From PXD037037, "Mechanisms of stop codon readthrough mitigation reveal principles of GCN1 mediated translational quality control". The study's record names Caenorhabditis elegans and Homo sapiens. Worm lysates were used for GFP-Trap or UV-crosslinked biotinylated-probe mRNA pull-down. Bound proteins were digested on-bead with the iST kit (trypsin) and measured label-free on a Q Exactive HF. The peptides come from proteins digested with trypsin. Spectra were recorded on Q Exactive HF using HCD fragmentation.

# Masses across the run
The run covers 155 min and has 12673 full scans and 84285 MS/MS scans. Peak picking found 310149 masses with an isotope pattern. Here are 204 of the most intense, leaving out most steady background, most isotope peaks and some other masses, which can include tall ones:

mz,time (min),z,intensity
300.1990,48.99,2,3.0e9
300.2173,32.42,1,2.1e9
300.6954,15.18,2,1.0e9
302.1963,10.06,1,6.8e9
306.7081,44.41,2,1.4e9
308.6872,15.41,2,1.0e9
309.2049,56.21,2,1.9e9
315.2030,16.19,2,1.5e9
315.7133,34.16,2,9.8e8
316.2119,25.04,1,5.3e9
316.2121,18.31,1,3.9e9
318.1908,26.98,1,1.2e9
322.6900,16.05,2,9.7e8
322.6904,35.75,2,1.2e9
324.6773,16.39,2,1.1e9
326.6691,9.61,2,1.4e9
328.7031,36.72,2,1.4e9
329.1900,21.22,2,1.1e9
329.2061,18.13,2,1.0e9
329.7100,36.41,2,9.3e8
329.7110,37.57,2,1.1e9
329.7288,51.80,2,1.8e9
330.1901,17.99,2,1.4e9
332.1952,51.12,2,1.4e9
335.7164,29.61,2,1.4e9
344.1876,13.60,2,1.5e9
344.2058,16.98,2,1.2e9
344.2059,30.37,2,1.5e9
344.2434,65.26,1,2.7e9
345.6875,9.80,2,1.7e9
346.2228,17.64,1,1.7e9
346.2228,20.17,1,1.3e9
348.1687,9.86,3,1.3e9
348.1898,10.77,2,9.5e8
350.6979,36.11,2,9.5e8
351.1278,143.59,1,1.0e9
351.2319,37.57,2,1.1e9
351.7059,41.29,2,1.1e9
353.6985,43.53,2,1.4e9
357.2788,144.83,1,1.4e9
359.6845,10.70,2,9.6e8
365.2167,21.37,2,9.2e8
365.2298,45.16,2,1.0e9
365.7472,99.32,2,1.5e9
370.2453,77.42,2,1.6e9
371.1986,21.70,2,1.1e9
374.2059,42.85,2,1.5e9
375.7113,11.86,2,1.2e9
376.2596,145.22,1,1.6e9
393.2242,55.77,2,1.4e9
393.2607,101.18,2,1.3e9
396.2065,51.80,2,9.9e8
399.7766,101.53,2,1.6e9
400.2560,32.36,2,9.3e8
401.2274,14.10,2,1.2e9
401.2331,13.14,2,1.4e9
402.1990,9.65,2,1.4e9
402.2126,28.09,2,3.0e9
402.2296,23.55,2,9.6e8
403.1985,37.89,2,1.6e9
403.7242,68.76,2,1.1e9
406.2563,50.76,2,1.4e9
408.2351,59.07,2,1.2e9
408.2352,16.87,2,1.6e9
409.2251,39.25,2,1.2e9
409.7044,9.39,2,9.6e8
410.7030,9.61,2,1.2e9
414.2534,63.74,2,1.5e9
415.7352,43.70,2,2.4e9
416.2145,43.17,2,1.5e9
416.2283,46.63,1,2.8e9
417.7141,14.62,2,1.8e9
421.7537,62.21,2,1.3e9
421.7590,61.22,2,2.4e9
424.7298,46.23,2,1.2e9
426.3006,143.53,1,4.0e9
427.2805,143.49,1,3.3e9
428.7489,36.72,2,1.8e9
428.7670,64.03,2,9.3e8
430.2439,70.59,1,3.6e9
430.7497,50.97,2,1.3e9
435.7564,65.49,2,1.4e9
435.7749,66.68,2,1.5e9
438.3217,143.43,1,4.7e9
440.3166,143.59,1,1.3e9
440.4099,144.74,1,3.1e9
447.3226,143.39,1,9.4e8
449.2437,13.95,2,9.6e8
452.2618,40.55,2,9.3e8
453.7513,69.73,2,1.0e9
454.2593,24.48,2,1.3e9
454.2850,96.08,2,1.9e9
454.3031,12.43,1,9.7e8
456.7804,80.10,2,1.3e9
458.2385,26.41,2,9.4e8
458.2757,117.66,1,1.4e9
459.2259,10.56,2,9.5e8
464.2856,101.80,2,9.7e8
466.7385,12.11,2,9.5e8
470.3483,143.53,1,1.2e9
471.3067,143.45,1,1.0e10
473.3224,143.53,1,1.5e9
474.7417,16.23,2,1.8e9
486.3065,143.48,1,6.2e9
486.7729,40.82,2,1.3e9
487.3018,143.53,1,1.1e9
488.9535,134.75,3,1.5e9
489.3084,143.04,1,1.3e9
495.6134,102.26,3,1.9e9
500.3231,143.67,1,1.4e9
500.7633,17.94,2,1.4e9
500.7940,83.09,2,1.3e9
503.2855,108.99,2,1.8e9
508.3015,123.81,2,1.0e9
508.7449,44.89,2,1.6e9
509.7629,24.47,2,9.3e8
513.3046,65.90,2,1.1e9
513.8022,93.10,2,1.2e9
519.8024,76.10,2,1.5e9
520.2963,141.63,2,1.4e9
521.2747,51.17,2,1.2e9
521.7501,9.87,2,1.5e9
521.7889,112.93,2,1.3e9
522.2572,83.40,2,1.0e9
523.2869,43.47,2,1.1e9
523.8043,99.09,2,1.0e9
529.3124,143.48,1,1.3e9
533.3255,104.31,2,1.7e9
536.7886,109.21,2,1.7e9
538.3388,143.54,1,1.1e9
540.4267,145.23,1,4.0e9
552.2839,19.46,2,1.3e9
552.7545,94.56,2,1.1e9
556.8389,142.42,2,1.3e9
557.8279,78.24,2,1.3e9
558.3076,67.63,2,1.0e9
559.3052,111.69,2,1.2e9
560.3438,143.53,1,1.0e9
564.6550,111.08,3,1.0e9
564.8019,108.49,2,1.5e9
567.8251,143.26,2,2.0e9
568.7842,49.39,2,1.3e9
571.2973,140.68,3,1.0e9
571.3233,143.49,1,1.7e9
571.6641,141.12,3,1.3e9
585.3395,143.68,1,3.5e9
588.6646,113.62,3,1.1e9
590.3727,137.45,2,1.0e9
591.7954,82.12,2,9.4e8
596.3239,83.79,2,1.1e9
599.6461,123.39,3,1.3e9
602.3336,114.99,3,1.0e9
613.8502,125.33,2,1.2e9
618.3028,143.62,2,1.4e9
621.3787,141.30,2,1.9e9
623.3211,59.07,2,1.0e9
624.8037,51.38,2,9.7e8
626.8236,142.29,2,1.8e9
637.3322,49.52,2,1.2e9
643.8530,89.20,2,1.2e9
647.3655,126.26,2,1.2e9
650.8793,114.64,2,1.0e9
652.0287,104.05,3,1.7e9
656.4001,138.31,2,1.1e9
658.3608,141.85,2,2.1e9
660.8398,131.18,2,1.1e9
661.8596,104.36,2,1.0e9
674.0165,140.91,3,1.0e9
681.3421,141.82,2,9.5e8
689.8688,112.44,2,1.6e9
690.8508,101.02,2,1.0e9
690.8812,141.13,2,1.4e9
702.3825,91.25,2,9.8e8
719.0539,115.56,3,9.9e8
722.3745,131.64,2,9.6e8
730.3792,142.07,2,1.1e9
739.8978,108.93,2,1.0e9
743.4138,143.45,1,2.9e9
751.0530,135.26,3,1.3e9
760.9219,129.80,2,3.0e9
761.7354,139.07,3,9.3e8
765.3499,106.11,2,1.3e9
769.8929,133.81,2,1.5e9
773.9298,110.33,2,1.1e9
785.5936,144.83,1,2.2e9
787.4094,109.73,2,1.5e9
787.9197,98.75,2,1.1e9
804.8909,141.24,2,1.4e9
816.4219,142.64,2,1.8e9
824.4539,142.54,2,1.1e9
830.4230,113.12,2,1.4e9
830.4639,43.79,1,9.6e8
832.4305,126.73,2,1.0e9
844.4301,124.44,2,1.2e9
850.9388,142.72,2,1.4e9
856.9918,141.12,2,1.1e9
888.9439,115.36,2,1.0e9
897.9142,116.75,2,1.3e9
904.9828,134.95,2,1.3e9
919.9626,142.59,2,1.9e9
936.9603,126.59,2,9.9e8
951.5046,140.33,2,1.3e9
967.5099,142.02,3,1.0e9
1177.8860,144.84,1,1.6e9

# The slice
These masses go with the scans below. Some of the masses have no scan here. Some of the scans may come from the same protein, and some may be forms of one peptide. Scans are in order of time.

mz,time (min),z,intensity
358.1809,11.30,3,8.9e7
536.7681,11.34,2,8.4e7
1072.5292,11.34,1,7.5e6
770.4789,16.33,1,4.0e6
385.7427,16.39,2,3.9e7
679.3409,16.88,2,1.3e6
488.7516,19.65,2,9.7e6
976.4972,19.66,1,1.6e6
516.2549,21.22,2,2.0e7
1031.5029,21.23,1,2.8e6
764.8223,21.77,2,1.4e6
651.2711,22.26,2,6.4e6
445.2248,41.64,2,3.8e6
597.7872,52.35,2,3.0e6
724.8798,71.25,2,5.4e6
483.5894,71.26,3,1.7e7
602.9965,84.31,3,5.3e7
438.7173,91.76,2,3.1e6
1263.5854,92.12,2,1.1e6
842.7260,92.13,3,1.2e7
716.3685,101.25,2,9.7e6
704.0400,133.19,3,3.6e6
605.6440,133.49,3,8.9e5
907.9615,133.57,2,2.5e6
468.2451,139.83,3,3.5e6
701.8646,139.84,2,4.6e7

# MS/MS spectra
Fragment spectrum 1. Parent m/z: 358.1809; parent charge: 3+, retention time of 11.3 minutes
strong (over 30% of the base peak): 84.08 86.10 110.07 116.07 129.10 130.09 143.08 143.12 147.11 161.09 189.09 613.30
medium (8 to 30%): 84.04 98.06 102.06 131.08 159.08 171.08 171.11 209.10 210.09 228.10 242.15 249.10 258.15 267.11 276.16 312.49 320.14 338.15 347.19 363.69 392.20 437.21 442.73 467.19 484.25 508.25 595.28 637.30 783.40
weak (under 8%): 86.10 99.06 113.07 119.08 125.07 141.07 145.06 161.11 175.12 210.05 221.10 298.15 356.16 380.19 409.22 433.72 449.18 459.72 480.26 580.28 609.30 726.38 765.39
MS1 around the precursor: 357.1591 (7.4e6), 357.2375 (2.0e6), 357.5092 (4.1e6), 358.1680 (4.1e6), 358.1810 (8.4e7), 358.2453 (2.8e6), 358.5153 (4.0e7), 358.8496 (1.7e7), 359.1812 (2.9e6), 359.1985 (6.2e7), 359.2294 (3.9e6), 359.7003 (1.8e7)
Putative peptide: TSTGIEHAEK
Estimated confidence: 99%
Protein: NADH dehydrogenase [ubiquinone] flavoprotein 3, mitochondrial (nduv-3, Q95XG6)
Identified fragments: 84.04 = Imm-E-H2O | 84.08 = Imm-K-NH3 | 86.10 = Imm-L/I | 102.06 = Imm-E | 110.07 = Imm-H | 129.10 = y1-H2O+ | 130.09 = y1-NH3+ | 131.08 = int(TG-CO) | 141.07 = int(TG-H2O) | 143.12 = int(GI-CO) | 147.11 = y1+ | 159.08 = int(TG) | 161.09 = a2+ | 171.08 = b2-H2O+ | 171.11 = int(GI) | 189.09 = b2+ | 209.10 = int(HA) | 249.10 = int(EH-H2O) | 258.15 = y2-H2O+ | 267.11 = int(EH) | 276.16 = y2+ | 298.15 = y5-H2O++ | 320.14 = int(EHA-H2O) | 338.15 = int(EHA) | 347.19 = y3+ | 363.69 = y6++ | 380.19 = int(IEH) | 392.20 = y7++ | 433.72 = y8-H2O++ | 437.21 = int(GIEH) | 442.73 = y8++ | 467.19 = int(EHAE) | 484.25 = y4+ | 595.28 = y5-H2O+ | 613.30 = y5+ | 726.38 = y6+ | 765.39 = y7-H2O+ | 783.40 = y7+

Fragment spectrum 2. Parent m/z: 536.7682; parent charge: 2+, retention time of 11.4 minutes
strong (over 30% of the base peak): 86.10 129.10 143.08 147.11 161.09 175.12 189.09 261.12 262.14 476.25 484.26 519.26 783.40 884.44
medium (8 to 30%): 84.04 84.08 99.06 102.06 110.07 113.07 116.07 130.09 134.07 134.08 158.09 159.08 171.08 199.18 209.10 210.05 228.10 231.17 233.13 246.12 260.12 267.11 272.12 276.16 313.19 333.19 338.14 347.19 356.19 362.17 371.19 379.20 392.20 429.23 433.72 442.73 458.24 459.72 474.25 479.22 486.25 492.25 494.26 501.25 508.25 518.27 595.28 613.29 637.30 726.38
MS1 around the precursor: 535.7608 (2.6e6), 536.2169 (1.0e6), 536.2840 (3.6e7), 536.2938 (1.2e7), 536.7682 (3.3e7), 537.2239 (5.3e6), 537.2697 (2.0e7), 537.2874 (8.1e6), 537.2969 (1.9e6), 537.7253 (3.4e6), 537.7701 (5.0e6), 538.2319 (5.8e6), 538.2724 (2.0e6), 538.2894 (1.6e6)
The same neutral mass as scan 1, at another charge and at about the same time. The peaks in common include scan 1's y2+, y3+, y4+, y5+, y6+, y7+, y7++ and y8++.
Putative peptide: TSTGIEHAEK
Estimated confidence: 99%
Protein: NADH dehydrogenase [ubiquinone] flavoprotein 3, mitochondrial (nduv-3, Q95XG6)
Identified fragments: 84.04 = Imm-E-H2O | 84.08 = Imm-K-NH3 | 86.10 = Imm-L/I | 102.06 = Imm-E | 110.07 = Imm-H | 129.10 = y1-H2O+ | 130.09 = y1-NH3+ | 147.11 = y1+ | 159.08 = int(TG) | 161.09 = a2+ | 171.08 = b2-H2O+ | 189.09 = b2+ | 209.10 = int(HA) | 262.14 = a3+ | 267.11 = int(EH) | 272.12 = b3-H2O+ | 276.16 = y2+ | 338.14 = int(EHA) | 347.19 = y3+ | 392.20 = y7++ | 433.72 = y8-H2O++ | 442.73 = y8++ | 484.26 = y4+ | 486.25 = y9++ | 595.28 = y5-H2O+ | 613.29 = y5+ | 726.38 = y6+ | 783.40 = y7+ | 884.44 = y8+

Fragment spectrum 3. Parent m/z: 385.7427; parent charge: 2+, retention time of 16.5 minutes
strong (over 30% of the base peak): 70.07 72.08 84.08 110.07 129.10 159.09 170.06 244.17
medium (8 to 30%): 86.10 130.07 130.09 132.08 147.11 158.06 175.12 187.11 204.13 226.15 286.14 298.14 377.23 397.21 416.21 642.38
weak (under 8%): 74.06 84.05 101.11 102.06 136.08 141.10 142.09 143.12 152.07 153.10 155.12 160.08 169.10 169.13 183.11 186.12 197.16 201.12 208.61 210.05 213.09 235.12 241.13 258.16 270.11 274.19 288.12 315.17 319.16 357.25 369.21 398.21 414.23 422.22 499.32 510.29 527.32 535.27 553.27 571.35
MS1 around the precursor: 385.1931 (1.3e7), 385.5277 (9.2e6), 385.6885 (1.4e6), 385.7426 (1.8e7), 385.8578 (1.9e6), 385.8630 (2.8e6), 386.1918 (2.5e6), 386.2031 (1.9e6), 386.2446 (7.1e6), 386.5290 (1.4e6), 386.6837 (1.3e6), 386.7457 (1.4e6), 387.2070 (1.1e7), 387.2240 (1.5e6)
Putative peptide: KADVLPK
Estimated confidence: 99%
Protein: NADH dehydrogenase [ubiquinone] flavoprotein 3, mitochondrial (nduv-3, Q95XG6)
Identified fragments: 70.07 = Imm-P | 72.08 = Imm-V | 84.08 = Imm-K-NH3 | 86.10 = Imm-L/I | 101.11 = a1+ | 129.10 = y1-H2O+ | 130.09 = y1-NH3+ | 147.11 = y1+ | 183.11 = b2-NH3+ | 226.15 = y2-H2O+ | 244.17 = y2+ | 286.14 = int(ADV) | 298.14 = b3-NH3+ | 315.17 = b3+ | 357.25 = y3+ | 377.23 = precursor-NH3++ | 397.21 = b4-NH3+ | 414.23 = b4+ | 499.32 = a5+ | 510.29 = b5-NH3+ | 527.32 = b5+ | 571.35 = y5+ | 642.38 = y6+

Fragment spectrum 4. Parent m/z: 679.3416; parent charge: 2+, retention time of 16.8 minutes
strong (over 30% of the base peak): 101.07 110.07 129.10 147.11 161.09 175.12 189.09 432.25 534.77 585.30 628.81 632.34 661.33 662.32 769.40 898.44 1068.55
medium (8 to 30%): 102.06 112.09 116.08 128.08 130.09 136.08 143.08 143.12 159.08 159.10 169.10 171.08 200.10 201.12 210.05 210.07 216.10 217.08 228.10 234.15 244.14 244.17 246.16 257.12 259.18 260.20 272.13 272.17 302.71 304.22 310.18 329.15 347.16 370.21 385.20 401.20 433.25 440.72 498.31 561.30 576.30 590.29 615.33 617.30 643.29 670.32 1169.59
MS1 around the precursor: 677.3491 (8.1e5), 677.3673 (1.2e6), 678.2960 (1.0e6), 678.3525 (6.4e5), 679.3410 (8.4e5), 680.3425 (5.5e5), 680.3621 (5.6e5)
Against scan 2, the neutral mass is about 285.15 Da heavier. Recurring here: scan 2's b2+. Moved by the same mass: scan 2's y1+ to 432.25 (y3+ here), y2+ to 561.30 (y4+ here), y3+ to 632.34 (y5+ here), y4+ to 769.40 (y6+ here), y5+ to 898.44 (y7+ here).
Putative peptide: TSTGIEHAEK[Carboxymethyl]AR
Estimated confidence: 75%
Protein: NADH dehydrogenase [ubiquinone] flavoprotein 3, mitochondrial (nduv-3, Q95XG6), if the peptide is right
Identified fragments: 102.06 = Imm-E | 110.07 = Imm-H | 112.09 = Imm-R-NH3 | 159.08 = int(TG) | 161.09 = a2+ | 171.08 = b2-H2O+ | 175.12 = y1+ | 189.09 = b2+ | 246.16 = y2+ | 272.13 = b3-H2O+ | 329.15 = b4-H2O+ | 347.16 = b4+ | 385.20 = y6++ | 401.20 = int(TGIE) | 432.25 = y3+ | 440.72 = y7-H2O++ | 534.77 = y9++ | 561.30 = y4+ | 576.30 = y10-H2O++ | 585.30 = y10++ | 628.81 = y11++ | 632.34 = y5+ | 670.32 = precursor-H2O++ | 769.40 = y6+ | 898.44 = y7+ | 1068.55 = y9+ | 1169.59 = y10+

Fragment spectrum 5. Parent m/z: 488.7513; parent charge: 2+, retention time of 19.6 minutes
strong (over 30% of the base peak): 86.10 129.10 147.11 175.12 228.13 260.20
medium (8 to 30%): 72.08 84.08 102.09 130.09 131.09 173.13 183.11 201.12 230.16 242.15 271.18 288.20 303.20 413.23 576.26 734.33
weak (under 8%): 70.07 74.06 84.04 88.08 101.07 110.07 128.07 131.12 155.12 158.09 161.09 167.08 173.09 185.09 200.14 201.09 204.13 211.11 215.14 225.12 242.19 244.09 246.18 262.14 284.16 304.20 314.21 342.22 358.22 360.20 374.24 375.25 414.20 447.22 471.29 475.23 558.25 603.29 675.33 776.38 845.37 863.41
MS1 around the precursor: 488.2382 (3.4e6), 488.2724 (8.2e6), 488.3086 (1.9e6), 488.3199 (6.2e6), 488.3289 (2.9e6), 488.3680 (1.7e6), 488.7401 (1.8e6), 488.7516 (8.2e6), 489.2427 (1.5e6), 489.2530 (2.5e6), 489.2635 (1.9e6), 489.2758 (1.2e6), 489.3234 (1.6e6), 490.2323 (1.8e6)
Putative peptide: LSTVENADK
Estimated confidence: 99%
Protein: ABC-type antigen peptide transporter (haf-9, O44897)
Identified fragments: 72.08 = Imm-V | 74.06 = Imm-T | 84.04 = Imm-E-H2O | 84.08 = Imm-K-NH3 | 86.10 = Imm-L/I | 129.10 = y1-H2O+ | 130.09 = y1-NH3+ | 147.11 = y1+ | 173.13 = a2+ | 183.11 = b2-H2O+ | 201.12 = b2+ | 244.09 = int(EN) | 262.14 = y2+ | 284.16 = b3-H2O+ | 414.20 = int(VENA) | 447.22 = y4+ | 558.25 = y5-H2O+ | 576.26 = y5+ | 675.33 = y6+ | 776.38 = y7+ | 863.41 = y8+

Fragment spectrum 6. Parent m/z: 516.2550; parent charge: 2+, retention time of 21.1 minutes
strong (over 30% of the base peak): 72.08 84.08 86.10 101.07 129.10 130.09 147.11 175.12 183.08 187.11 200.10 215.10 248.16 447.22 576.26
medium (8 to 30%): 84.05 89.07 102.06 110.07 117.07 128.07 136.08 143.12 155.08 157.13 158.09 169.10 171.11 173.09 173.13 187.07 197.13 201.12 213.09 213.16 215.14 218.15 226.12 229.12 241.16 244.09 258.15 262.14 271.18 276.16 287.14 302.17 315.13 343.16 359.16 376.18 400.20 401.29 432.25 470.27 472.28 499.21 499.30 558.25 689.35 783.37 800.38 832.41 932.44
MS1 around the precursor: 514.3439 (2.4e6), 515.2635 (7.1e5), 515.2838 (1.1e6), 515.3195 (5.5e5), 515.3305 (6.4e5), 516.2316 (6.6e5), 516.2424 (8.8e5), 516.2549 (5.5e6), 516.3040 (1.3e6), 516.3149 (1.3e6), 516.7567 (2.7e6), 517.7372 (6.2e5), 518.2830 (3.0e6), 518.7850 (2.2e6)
Putative peptide: VDQLEANDK
Estimated confidence: 99%
Protein: Sulfhydryl oxidase (CELE_F47B7.2, H2KZY5)
Identified fragments: 72.08 = Imm-V | 84.05 = Imm-E-H2O | 84.08 = Imm-K-NH3 | 86.10 = Imm-L/I | 101.07 = Imm-Q | 102.06 = Imm-E | 129.10 = y1-H2O+ | 130.09 = y1-NH3+ | 147.11 = y1+ | 187.11 = a2+ | 215.10 = b2+ | 262.14 = y2+ | 315.13 = int(EAN) | 343.16 = b3+ | 359.16 = y3-NH3+ | 376.18 = y3+ | 400.20 = y7-H2O++ | 447.22 = y4+ | 558.25 = y5-H2O+ | 576.26 = y5+ | 689.35 = y6+ | 800.38 = y7-NH3+ | 932.44 = y8+

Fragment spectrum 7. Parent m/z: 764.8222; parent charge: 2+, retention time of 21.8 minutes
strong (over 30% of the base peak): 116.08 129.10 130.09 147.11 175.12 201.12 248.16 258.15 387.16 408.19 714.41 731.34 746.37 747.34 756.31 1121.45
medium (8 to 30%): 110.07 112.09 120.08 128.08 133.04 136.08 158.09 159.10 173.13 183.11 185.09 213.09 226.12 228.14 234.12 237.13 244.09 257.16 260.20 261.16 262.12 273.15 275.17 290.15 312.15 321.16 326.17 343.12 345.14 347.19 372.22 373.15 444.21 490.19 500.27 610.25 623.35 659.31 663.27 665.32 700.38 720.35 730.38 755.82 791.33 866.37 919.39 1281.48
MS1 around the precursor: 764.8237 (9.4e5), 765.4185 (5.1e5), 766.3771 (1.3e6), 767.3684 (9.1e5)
Putative peptide: RDDFEGAQSDC[Carbamidomethyl]TK
Estimated confidence: 99%
Protein: UNC-45 (unc-45, G5EG62)
Identified fragments: 112.09 = Imm-R-NH3 | 120.08 = Imm-F | 129.10 = y1-H2O+ | 130.09 = y1-NH3+ | 133.04 = Imm-C(cam) | 147.11 = y1+ | 248.16 = y2+ | 387.16 = b3+ | 408.19 = y3+ | 610.25 = y5+ | 663.27 = b5+ | 755.82 = precursor-H2O++ | 756.31 = precursor-NH3++ | 791.33 = b7+ | 866.37 = y8+ | 919.39 = b8+ | 1121.45 = b10+ | 1281.48 = b11+

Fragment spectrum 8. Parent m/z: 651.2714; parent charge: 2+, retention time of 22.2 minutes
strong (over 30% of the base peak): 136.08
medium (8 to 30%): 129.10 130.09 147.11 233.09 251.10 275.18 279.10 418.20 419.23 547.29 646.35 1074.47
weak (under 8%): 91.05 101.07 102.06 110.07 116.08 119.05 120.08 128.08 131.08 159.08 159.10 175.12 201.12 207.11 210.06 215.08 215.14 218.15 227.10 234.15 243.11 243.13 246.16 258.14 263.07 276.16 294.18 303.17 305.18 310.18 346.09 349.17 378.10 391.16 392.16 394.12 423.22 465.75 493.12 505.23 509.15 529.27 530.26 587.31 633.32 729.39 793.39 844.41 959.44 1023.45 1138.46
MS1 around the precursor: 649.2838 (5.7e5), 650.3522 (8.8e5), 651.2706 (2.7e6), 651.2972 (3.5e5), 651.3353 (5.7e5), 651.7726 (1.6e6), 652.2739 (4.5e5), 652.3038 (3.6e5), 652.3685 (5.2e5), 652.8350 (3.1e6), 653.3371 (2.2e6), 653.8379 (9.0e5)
Putative peptide: YDDDM[Oxidation]VQNSAK
Estimated confidence: 99%
Protein: ABC-type antigen peptide transporter (haf-9, O44897)
Identified fragments: 101.07 = Imm-Q | 129.10 = y1-H2O+ | 130.09 = y1-NH3+ | 131.08 = int(SA-CO) | 136.08 = Imm-Y | 147.11 = y1+ | 159.08 = int(SA) | 201.12 = y2-NH3+ | 218.15 = y2+ | 243.11 = int(QN) | 251.10 = a2+ | 263.07 = int(DM[Oxidation]) | 279.10 = b2+ | 305.18 = y3+ | 346.09 = int(DDD) | 378.10 = int(DDM[Oxidation]) | 394.12 = b3+ | 419.23 = y4+ | 493.12 = int(DDDM[Oxidation]) | 509.15 = b4+ | 529.27 = y5-H2O+ | 530.26 = y5-NH3+ | 547.29 = y5+ | 646.35 = y6+ | 729.39 = y7-CH4SO+ | 793.39 = y7+ | 844.41 = y8-CH4SO+ | 959.44 = y9-CH4SO+ | 1023.45 = y9+ | 1074.47 = y10-CH4SO+ | 1138.46 = y10+

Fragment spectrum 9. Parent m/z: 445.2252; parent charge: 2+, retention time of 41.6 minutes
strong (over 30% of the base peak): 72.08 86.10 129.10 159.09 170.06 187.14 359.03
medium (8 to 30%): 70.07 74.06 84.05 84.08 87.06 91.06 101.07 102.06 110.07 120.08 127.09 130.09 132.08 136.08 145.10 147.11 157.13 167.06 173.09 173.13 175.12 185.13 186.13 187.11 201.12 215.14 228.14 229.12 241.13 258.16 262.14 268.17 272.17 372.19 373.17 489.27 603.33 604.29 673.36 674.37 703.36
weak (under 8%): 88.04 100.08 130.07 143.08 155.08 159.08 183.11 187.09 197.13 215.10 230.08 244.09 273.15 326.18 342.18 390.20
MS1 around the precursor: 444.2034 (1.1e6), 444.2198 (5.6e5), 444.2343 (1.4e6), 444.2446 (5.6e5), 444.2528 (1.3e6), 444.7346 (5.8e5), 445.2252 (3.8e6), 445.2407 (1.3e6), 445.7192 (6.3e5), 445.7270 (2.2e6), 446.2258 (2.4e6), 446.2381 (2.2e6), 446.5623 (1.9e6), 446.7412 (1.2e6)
Putative peptide: WVDVQDK
Estimated confidence: 98%
Protein: Sulfhydryl oxidase (CELE_F47B7.2, H2KZY5)
Identified fragments: 72.08 = Imm-V | 84.05 = Imm-Q-NH3 | 84.08 = Imm-K-NH3 | 88.04 = Imm-D | 101.07 = Imm-Q | 129.10 = y1-H2O+ | 130.09 = y1-NH3+ | 147.11 = y1+ | 159.09 = Imm-W | 258.16 = a2+ | 262.14 = y2+ | 372.19 = y3-H2O+ | 373.17 = y3-NH3+ | 390.20 = y3+ | 489.27 = y4+ | 604.29 = y5+ | 703.36 = y6+

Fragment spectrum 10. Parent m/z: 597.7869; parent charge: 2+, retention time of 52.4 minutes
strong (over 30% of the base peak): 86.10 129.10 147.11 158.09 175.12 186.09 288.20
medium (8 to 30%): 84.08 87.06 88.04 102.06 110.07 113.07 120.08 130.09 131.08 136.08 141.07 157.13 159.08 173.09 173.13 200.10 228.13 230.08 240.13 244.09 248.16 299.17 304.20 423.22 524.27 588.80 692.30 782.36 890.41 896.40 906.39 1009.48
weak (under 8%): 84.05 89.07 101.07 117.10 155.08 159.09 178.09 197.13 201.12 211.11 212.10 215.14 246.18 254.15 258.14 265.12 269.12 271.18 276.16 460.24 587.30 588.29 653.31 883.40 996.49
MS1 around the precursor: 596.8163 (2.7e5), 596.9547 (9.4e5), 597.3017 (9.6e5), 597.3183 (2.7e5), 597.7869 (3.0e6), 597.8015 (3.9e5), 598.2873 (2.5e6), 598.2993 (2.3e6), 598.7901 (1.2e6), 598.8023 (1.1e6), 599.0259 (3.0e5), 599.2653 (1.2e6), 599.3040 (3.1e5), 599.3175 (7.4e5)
Putative peptide: NAINEETFEK
Estimated confidence: 99%
Protein: Translation initiation factor eIF2B subunit epsilon (eif-2bepsilon, Q18994)
Identified fragments: 84.05 = Imm-E-H2O | 84.08 = Imm-K-NH3 | 86.10 = Imm-L/I | 87.06 = a1+ | 102.06 = Imm-E | 120.08 = Imm-F | 129.10 = y1-H2O+ | 130.09 = y1-NH3+ | 147.11 = y1+ | 158.09 = a2+ | 186.09 = b2+ | 258.14 = y2-H2O+ | 271.18 = a3+ | 276.16 = y2+ | 299.17 = b3+ | 423.22 = y3+ | 524.27 = y4+ | 653.31 = y5+ | 782.36 = y6+ | 896.40 = y7+ | 1009.48 = y8+

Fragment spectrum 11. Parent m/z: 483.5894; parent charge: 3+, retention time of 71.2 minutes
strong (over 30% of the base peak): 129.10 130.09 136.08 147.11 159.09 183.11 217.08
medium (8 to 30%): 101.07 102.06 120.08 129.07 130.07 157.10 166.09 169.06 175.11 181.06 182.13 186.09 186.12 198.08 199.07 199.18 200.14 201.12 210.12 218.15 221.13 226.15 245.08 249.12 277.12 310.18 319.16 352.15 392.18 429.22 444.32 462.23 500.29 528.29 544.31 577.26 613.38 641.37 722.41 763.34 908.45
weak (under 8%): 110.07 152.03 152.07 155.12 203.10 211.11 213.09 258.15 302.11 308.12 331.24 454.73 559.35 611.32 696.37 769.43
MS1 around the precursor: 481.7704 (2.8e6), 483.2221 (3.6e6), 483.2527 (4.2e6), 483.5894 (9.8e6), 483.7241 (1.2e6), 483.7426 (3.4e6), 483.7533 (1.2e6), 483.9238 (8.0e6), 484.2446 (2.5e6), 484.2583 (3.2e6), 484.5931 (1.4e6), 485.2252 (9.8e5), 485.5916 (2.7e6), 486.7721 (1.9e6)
Putative peptide: QVAGGKPDWSLYK
Estimated confidence: 90%
Protein: NADH dehydrogenase [ubiquinone] flavoprotein 3, mitochondrial (nduv-3, Q95XG6)
Identified fragments: 101.07 = a1+ | 129.10 = y1-H2O+ | 130.09 = y1-NH3+ | 136.08 = Imm-Y | 147.11 = y1+ | 159.09 = Imm-W | 186.09 = int(AGG) | 200.14 = a2+ | 210.12 = b2-H2O+ | 211.11 = b2-NH3+ | 310.18 = y2+ | 454.73 = y7++ | 611.32 = y11++ | 696.37 = y5+ | 908.45 = y7+

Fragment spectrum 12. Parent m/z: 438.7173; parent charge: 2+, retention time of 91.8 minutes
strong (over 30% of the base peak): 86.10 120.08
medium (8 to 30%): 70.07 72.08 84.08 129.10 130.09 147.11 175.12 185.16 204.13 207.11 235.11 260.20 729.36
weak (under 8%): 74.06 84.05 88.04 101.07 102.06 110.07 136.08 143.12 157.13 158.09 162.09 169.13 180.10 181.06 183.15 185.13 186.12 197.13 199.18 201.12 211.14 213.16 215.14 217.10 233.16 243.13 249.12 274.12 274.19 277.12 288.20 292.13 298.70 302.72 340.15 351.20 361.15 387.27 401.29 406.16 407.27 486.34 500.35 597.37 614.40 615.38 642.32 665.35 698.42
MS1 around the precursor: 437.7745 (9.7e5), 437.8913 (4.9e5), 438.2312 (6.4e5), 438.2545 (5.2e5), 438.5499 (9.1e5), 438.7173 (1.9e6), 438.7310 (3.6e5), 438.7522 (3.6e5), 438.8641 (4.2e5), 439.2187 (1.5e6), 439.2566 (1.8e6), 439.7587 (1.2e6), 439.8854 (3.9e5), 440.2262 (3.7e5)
Putative peptide: FSGFSFGK
Estimated confidence: 99%
Protein: Nuclear pore complex protein npp-16 (npp-16, Q7K6X4)
Identified fragments: 84.08 = Imm-K-NH3 | 120.08 = Imm-F | 129.10 = y1-H2O+ | 130.09 = y1-NH3+ | 147.11 = y1+ | 186.12 = y2-H2O+ | 204.13 = y2+ | 207.11 = a2+ | 217.10 = b2-H2O+ | 235.11 = b2+ | 274.12 = b3-H2O+ | 292.13 = b3+ | 351.20 = y3+ | 642.32 = y6+ | 729.36 = y7+

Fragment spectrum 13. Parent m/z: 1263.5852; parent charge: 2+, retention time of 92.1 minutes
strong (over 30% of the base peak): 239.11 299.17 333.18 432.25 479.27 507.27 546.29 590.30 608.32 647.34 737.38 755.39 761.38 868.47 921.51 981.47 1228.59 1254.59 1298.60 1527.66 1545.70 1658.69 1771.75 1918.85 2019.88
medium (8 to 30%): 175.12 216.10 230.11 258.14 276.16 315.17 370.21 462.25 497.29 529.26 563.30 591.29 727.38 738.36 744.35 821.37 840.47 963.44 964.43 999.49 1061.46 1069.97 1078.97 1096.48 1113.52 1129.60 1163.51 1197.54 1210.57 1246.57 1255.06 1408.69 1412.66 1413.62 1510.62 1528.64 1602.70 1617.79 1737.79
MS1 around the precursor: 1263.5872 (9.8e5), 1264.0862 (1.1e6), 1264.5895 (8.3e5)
Putative peptide: LANAHTFIMNDTTDGYNTNVGEK
Estimated confidence: 99%
Protein: ABC-type antigen peptide transporter (haf-9, O44897)
Identified fragments: 216.10 = int(NT) | 239.11 = int(HT) | 258.14 = y2-H2O+ | 276.16 = y2+ | 299.17 = b3+ | 315.17 = y3-H2O+ | 333.18 = y3+ | 370.21 = b4+ | 432.25 = y4+ | 479.27 = a5+ | 507.27 = b5+ | 529.26 = y5-NH3+ | 546.29 = y5+ | 590.30 = b6-H2O+ | 591.29 = b6-NH3+ | 608.32 = b6+ | 647.34 = y6+ | 727.38 = a7+ | 737.38 = b7-H2O+ | 738.36 = b7-NH3+ | 744.35 = y7-NH3+ | 755.39 = b7+ | 761.38 = y7+ | 868.47 = b8+ | 963.44 = y9-H2O+ | 964.43 = y9-NH3+ | 981.47 = y9+ | 999.49 = b9+ | 1069.97 = y19-H2O++ | 1078.97 = y19++ | 1096.48 = y10+ | 1197.54 = y11+ | 1210.57 = b11-H2O+ | 1228.59 = b11+ | 1254.59 = precursor-H2O++ | 1255.06 = precursor-NH3++ | 1298.60 = y12+ | 1412.66 = b13-H2O+ | 1413.62 = y13+ | 1510.62 = y14-NH3+ | 1527.66 = y14+ | 1545.70 = b14+ | 1602.70 = b15+ | 1658.69 = y15+ | 1771.75 = y16+ | 1918.85 = y17+ | 2019.88 = y18+

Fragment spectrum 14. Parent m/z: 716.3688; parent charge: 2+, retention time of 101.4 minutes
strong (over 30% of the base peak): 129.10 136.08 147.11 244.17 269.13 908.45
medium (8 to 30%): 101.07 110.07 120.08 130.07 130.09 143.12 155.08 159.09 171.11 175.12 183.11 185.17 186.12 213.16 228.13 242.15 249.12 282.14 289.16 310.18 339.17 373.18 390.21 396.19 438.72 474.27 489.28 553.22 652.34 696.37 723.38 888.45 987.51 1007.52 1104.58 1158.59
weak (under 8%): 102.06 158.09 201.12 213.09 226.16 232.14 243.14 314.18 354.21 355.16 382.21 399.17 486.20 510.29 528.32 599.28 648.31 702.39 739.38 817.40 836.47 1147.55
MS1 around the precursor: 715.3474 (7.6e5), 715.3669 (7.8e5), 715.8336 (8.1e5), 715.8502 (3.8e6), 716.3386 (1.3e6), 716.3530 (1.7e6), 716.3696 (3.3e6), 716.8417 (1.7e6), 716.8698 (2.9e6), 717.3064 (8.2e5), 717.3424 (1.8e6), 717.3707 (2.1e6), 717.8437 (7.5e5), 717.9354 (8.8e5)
Relative to scan 11, this peptide measures about 17.02 Da lighter. Shared peaks include scan 11's y1+, y2+, y5+ and y7+.
Putative peptide: [Gln->pyro-Glu]-QVAGGKPDWSLYK
Estimated confidence: 99%
Protein: NADH dehydrogenase [ubiquinone] flavoprotein 3, mitochondrial (nduv-3, Q95XG6)
Identified fragments: 101.07 = Imm-Q | 129.10 = y1-H2O+ | 130.09 = y1-NH3+ | 136.08 = Imm-Y | 147.11 = y1+ | 159.09 = Imm-W | 183.11 = a2+ | 228.13 = int(VAG) | 243.14 = int(GGK) | 282.14 = b3+ | 310.18 = y2+ | 314.18 = int(AGGK) | 339.17 = b4+ | 396.19 = b5+ | 399.17 = int(PDW) | 486.20 = int(PDWS) | 510.29 = y4+ | 599.28 = int(PDWSL) | 652.34 = y12-NH3++ | 696.37 = y5+ | 908.45 = y7+

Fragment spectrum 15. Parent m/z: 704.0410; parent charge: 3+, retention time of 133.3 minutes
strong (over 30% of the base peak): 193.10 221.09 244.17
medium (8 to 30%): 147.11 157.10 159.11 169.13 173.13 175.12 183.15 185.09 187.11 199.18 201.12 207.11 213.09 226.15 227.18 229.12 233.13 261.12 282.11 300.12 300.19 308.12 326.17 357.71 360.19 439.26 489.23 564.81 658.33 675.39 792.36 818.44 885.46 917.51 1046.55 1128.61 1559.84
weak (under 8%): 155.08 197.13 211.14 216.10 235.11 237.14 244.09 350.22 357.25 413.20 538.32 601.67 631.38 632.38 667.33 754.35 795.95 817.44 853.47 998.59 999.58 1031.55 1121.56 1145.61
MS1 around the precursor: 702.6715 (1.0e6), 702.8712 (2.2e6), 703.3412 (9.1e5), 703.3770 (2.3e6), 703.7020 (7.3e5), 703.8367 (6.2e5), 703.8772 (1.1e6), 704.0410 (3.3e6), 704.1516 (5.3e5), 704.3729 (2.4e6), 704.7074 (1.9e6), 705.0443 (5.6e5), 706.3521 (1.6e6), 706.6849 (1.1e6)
Putative peptide: GYSPDLIVHPGMTANSIIPK
Estimated confidence: 90%
Protein: ATP-dependent (S)-NAD(P)H-hydrate dehydratase (R107.2, P32740)
Identified fragments: 147.11 = y1+ | 193.10 = a2+ | 221.09 = b2+ | 226.15 = y2-H2O+ | 244.17 = y2+ | 282.11 = int(SPD-H2O) | 300.12 = int(SPD) | 308.12 = b3+ | 326.17 = int(PDL) | 350.22 = int(IVH) | 357.25 = y3+ | 413.20 = int(SPDL) | 439.26 = int(PDLI) | 538.32 = int(PDLIV) | 564.81 = y11++ | 601.67 = y17+++ | 675.39 = int(PDLIVH) | 795.95 = y15++ | 853.47 = y16++ | 1031.55 = y10+ | 1128.61 = y11+

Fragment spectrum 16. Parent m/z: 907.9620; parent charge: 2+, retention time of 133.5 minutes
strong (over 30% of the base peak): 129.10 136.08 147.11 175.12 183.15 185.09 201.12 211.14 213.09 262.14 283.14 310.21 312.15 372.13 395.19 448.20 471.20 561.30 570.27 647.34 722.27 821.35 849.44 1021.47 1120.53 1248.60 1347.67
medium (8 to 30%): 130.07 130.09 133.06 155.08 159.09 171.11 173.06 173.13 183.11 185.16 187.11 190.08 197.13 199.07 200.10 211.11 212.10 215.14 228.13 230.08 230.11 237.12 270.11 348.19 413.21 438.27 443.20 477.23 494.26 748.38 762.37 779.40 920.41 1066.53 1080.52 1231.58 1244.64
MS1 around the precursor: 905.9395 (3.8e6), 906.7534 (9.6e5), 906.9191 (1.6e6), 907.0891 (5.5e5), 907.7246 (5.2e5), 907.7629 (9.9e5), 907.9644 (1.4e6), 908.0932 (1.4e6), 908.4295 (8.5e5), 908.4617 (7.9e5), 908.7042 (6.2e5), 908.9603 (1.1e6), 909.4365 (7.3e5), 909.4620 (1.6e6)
Putative peptide: WAPLVQVTVVNC[Carbamidomethyl]ADDK
Estimated confidence: 99%
Protein: Sulfhydryl oxidase (CELE_F47B7.2, H2KZY5)
Identified fragments: 129.10 = y1-H2O+ | 130.09 = y1-NH3+ | 147.11 = y1+ | 159.09 = Imm-W | 262.14 = y2+ | 310.21 = int(PLV) | 438.27 = int(PLVQ) | 448.20 = y4+ | 722.27 = y6+ | 779.40 = y14++ | 821.35 = y7+ | 920.41 = y8+ | 1021.47 = y9+ | 1120.53 = y10+ | 1231.58 = y11-NH3+ | 1248.60 = y11+ | 1347.67 = y12+

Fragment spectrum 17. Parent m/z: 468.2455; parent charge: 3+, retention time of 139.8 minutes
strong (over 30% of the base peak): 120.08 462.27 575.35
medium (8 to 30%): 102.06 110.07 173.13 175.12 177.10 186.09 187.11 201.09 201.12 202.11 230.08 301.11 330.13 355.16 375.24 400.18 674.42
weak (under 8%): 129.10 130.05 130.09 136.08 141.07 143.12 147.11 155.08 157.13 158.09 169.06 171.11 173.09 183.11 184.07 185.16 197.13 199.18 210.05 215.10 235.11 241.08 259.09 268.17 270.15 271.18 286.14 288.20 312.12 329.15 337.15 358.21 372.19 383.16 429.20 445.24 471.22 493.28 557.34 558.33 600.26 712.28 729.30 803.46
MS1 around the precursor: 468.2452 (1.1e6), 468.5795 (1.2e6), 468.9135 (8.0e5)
Putative peptide: ANDVAEEVLSSIR
Estimated confidence: 99%
Protein: ABC-type antigen peptide transporter (haf-9, O44897)
Identified fragments: 102.06 = Imm-E | 143.12 = int(VA-CO) | 158.09 = a2+ | 169.06 = b2-NH3+ | 171.11 = int(VA) | 173.09 = int(AE-CO) | 173.13 = int(LS-CO) | 175.12 = y1+ | 183.11 = int(LS-H2O) | 186.09 = b2+ | 187.11 = int(DV-CO) | 201.09 = int(AE) | 201.12 = int(LS) | 215.10 = int(DV) | 230.08 = int(ND) | 241.08 = int(EE-H2O) | 259.09 = int(EE) | 271.18 = y2-NH3+ | 286.14 = int(DVA) | 288.20 = y2+ | 301.11 = b3+ | 312.12 = int(AEE-H2O) | 329.15 = int(NDV) | 330.13 = int(AEE) | 358.21 = y3-NH3+ | 372.19 = a4+ | 375.24 = y3+ | 383.16 = b4-NH3+ | 400.18 = b4+ | 429.20 = int(VAEE) | 445.24 = y4-NH3+ | 462.27 = y4+ | 471.22 = b5+ | 557.34 = y5-H2O+ | 558.33 = y5-NH3+ | 575.35 = y5+ | 600.26 = b6+ | 674.42 = y6+ | 712.28 = b7-NH3+ | 729.30 = b7+ | 803.46 = y7+

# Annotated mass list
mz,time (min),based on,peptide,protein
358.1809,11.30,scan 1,TSTGIEHAEK,nduv-3
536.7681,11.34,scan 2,TSTGIEHAEK,nduv-3
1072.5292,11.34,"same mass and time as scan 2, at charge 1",TSTGIEHAEK,nduv-3
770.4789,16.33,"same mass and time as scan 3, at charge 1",KADVLPK,nduv-3
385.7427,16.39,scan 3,KADVLPK,nduv-3
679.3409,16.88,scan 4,TSTGIEHAEK[Carboxymethyl]AR (uncertain),"nduv-3, if the peptide is right"
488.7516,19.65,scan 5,LSTVENADK,haf-9
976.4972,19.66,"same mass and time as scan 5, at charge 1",LSTVENADK,haf-9
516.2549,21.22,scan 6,VDQLEANDK,Sulfhydryl oxidase (H2KZY5)
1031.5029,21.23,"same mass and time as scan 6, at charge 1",VDQLEANDK,Sulfhydryl oxidase (H2KZY5)
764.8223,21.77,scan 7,RDDFEGAQSDC[Carbamidomethyl]TK,unc-45
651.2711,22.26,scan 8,YDDDM[Oxidation]VQNSAK,haf-9
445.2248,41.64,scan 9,WVDVQDK,Sulfhydryl oxidase (H2KZY5)
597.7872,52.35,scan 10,NAINEETFEK,eif-2bepsilon
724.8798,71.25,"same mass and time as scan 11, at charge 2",QVAGGKPDWSLYK,nduv-3
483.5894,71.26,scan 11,QVAGGKPDWSLYK,nduv-3
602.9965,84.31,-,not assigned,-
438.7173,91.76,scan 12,FSGFSFGK,npp-16
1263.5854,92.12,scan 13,LANAHTFIMNDTTDGYNTNVGEK,haf-9
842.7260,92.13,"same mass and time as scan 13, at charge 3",LANAHTFIMNDTTDGYNTNVGEK,haf-9
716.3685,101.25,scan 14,[Gln->pyro-Glu]-QVAGGKPDWSLYK,nduv-3
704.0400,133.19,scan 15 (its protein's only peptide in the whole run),GYSPDLIVHPGMTANSIIPK,R107.2 (rests on one peptide)
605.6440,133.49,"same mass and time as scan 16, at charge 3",WAPLVQVTVVNC[Carbamidomethyl]ADDK,Sulfhydryl oxidase (H2KZY5)
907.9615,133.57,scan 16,WAPLVQVTVVNC[Carbamidomethyl]ADDK,Sulfhydryl oxidase (H2KZY5)
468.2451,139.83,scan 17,ANDVAEEVLSSIR,haf-9
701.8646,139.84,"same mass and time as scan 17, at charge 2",ANDVAEEVLSSIR,haf-9

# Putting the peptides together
- Scans 1, 2, 3, 11 and 14: 3 peptides of NADH dehydrogenase [ubiquinone] flavoprotein 3, mitochondrial (nduv-3, Q95XG6). These scans cover residues 19-28, 31-43 and 74-80 of its 83 residues. Scan 4 may belong here too.
- Scans 5, 8, 13 and 17: 4 peptides of ABC-type antigen peptide transporter (haf-9, O44897). These scans cover residues 382-394, 625-658 and 720-728 of its 815 residues.
- Scans 6, 9 and 16: 3 peptides of Sulfhydryl oxidase (CELE_F47B7.2, H2KZY5). These scans cover residues 98-113, 269-275 and 589-597 of its 678 residues.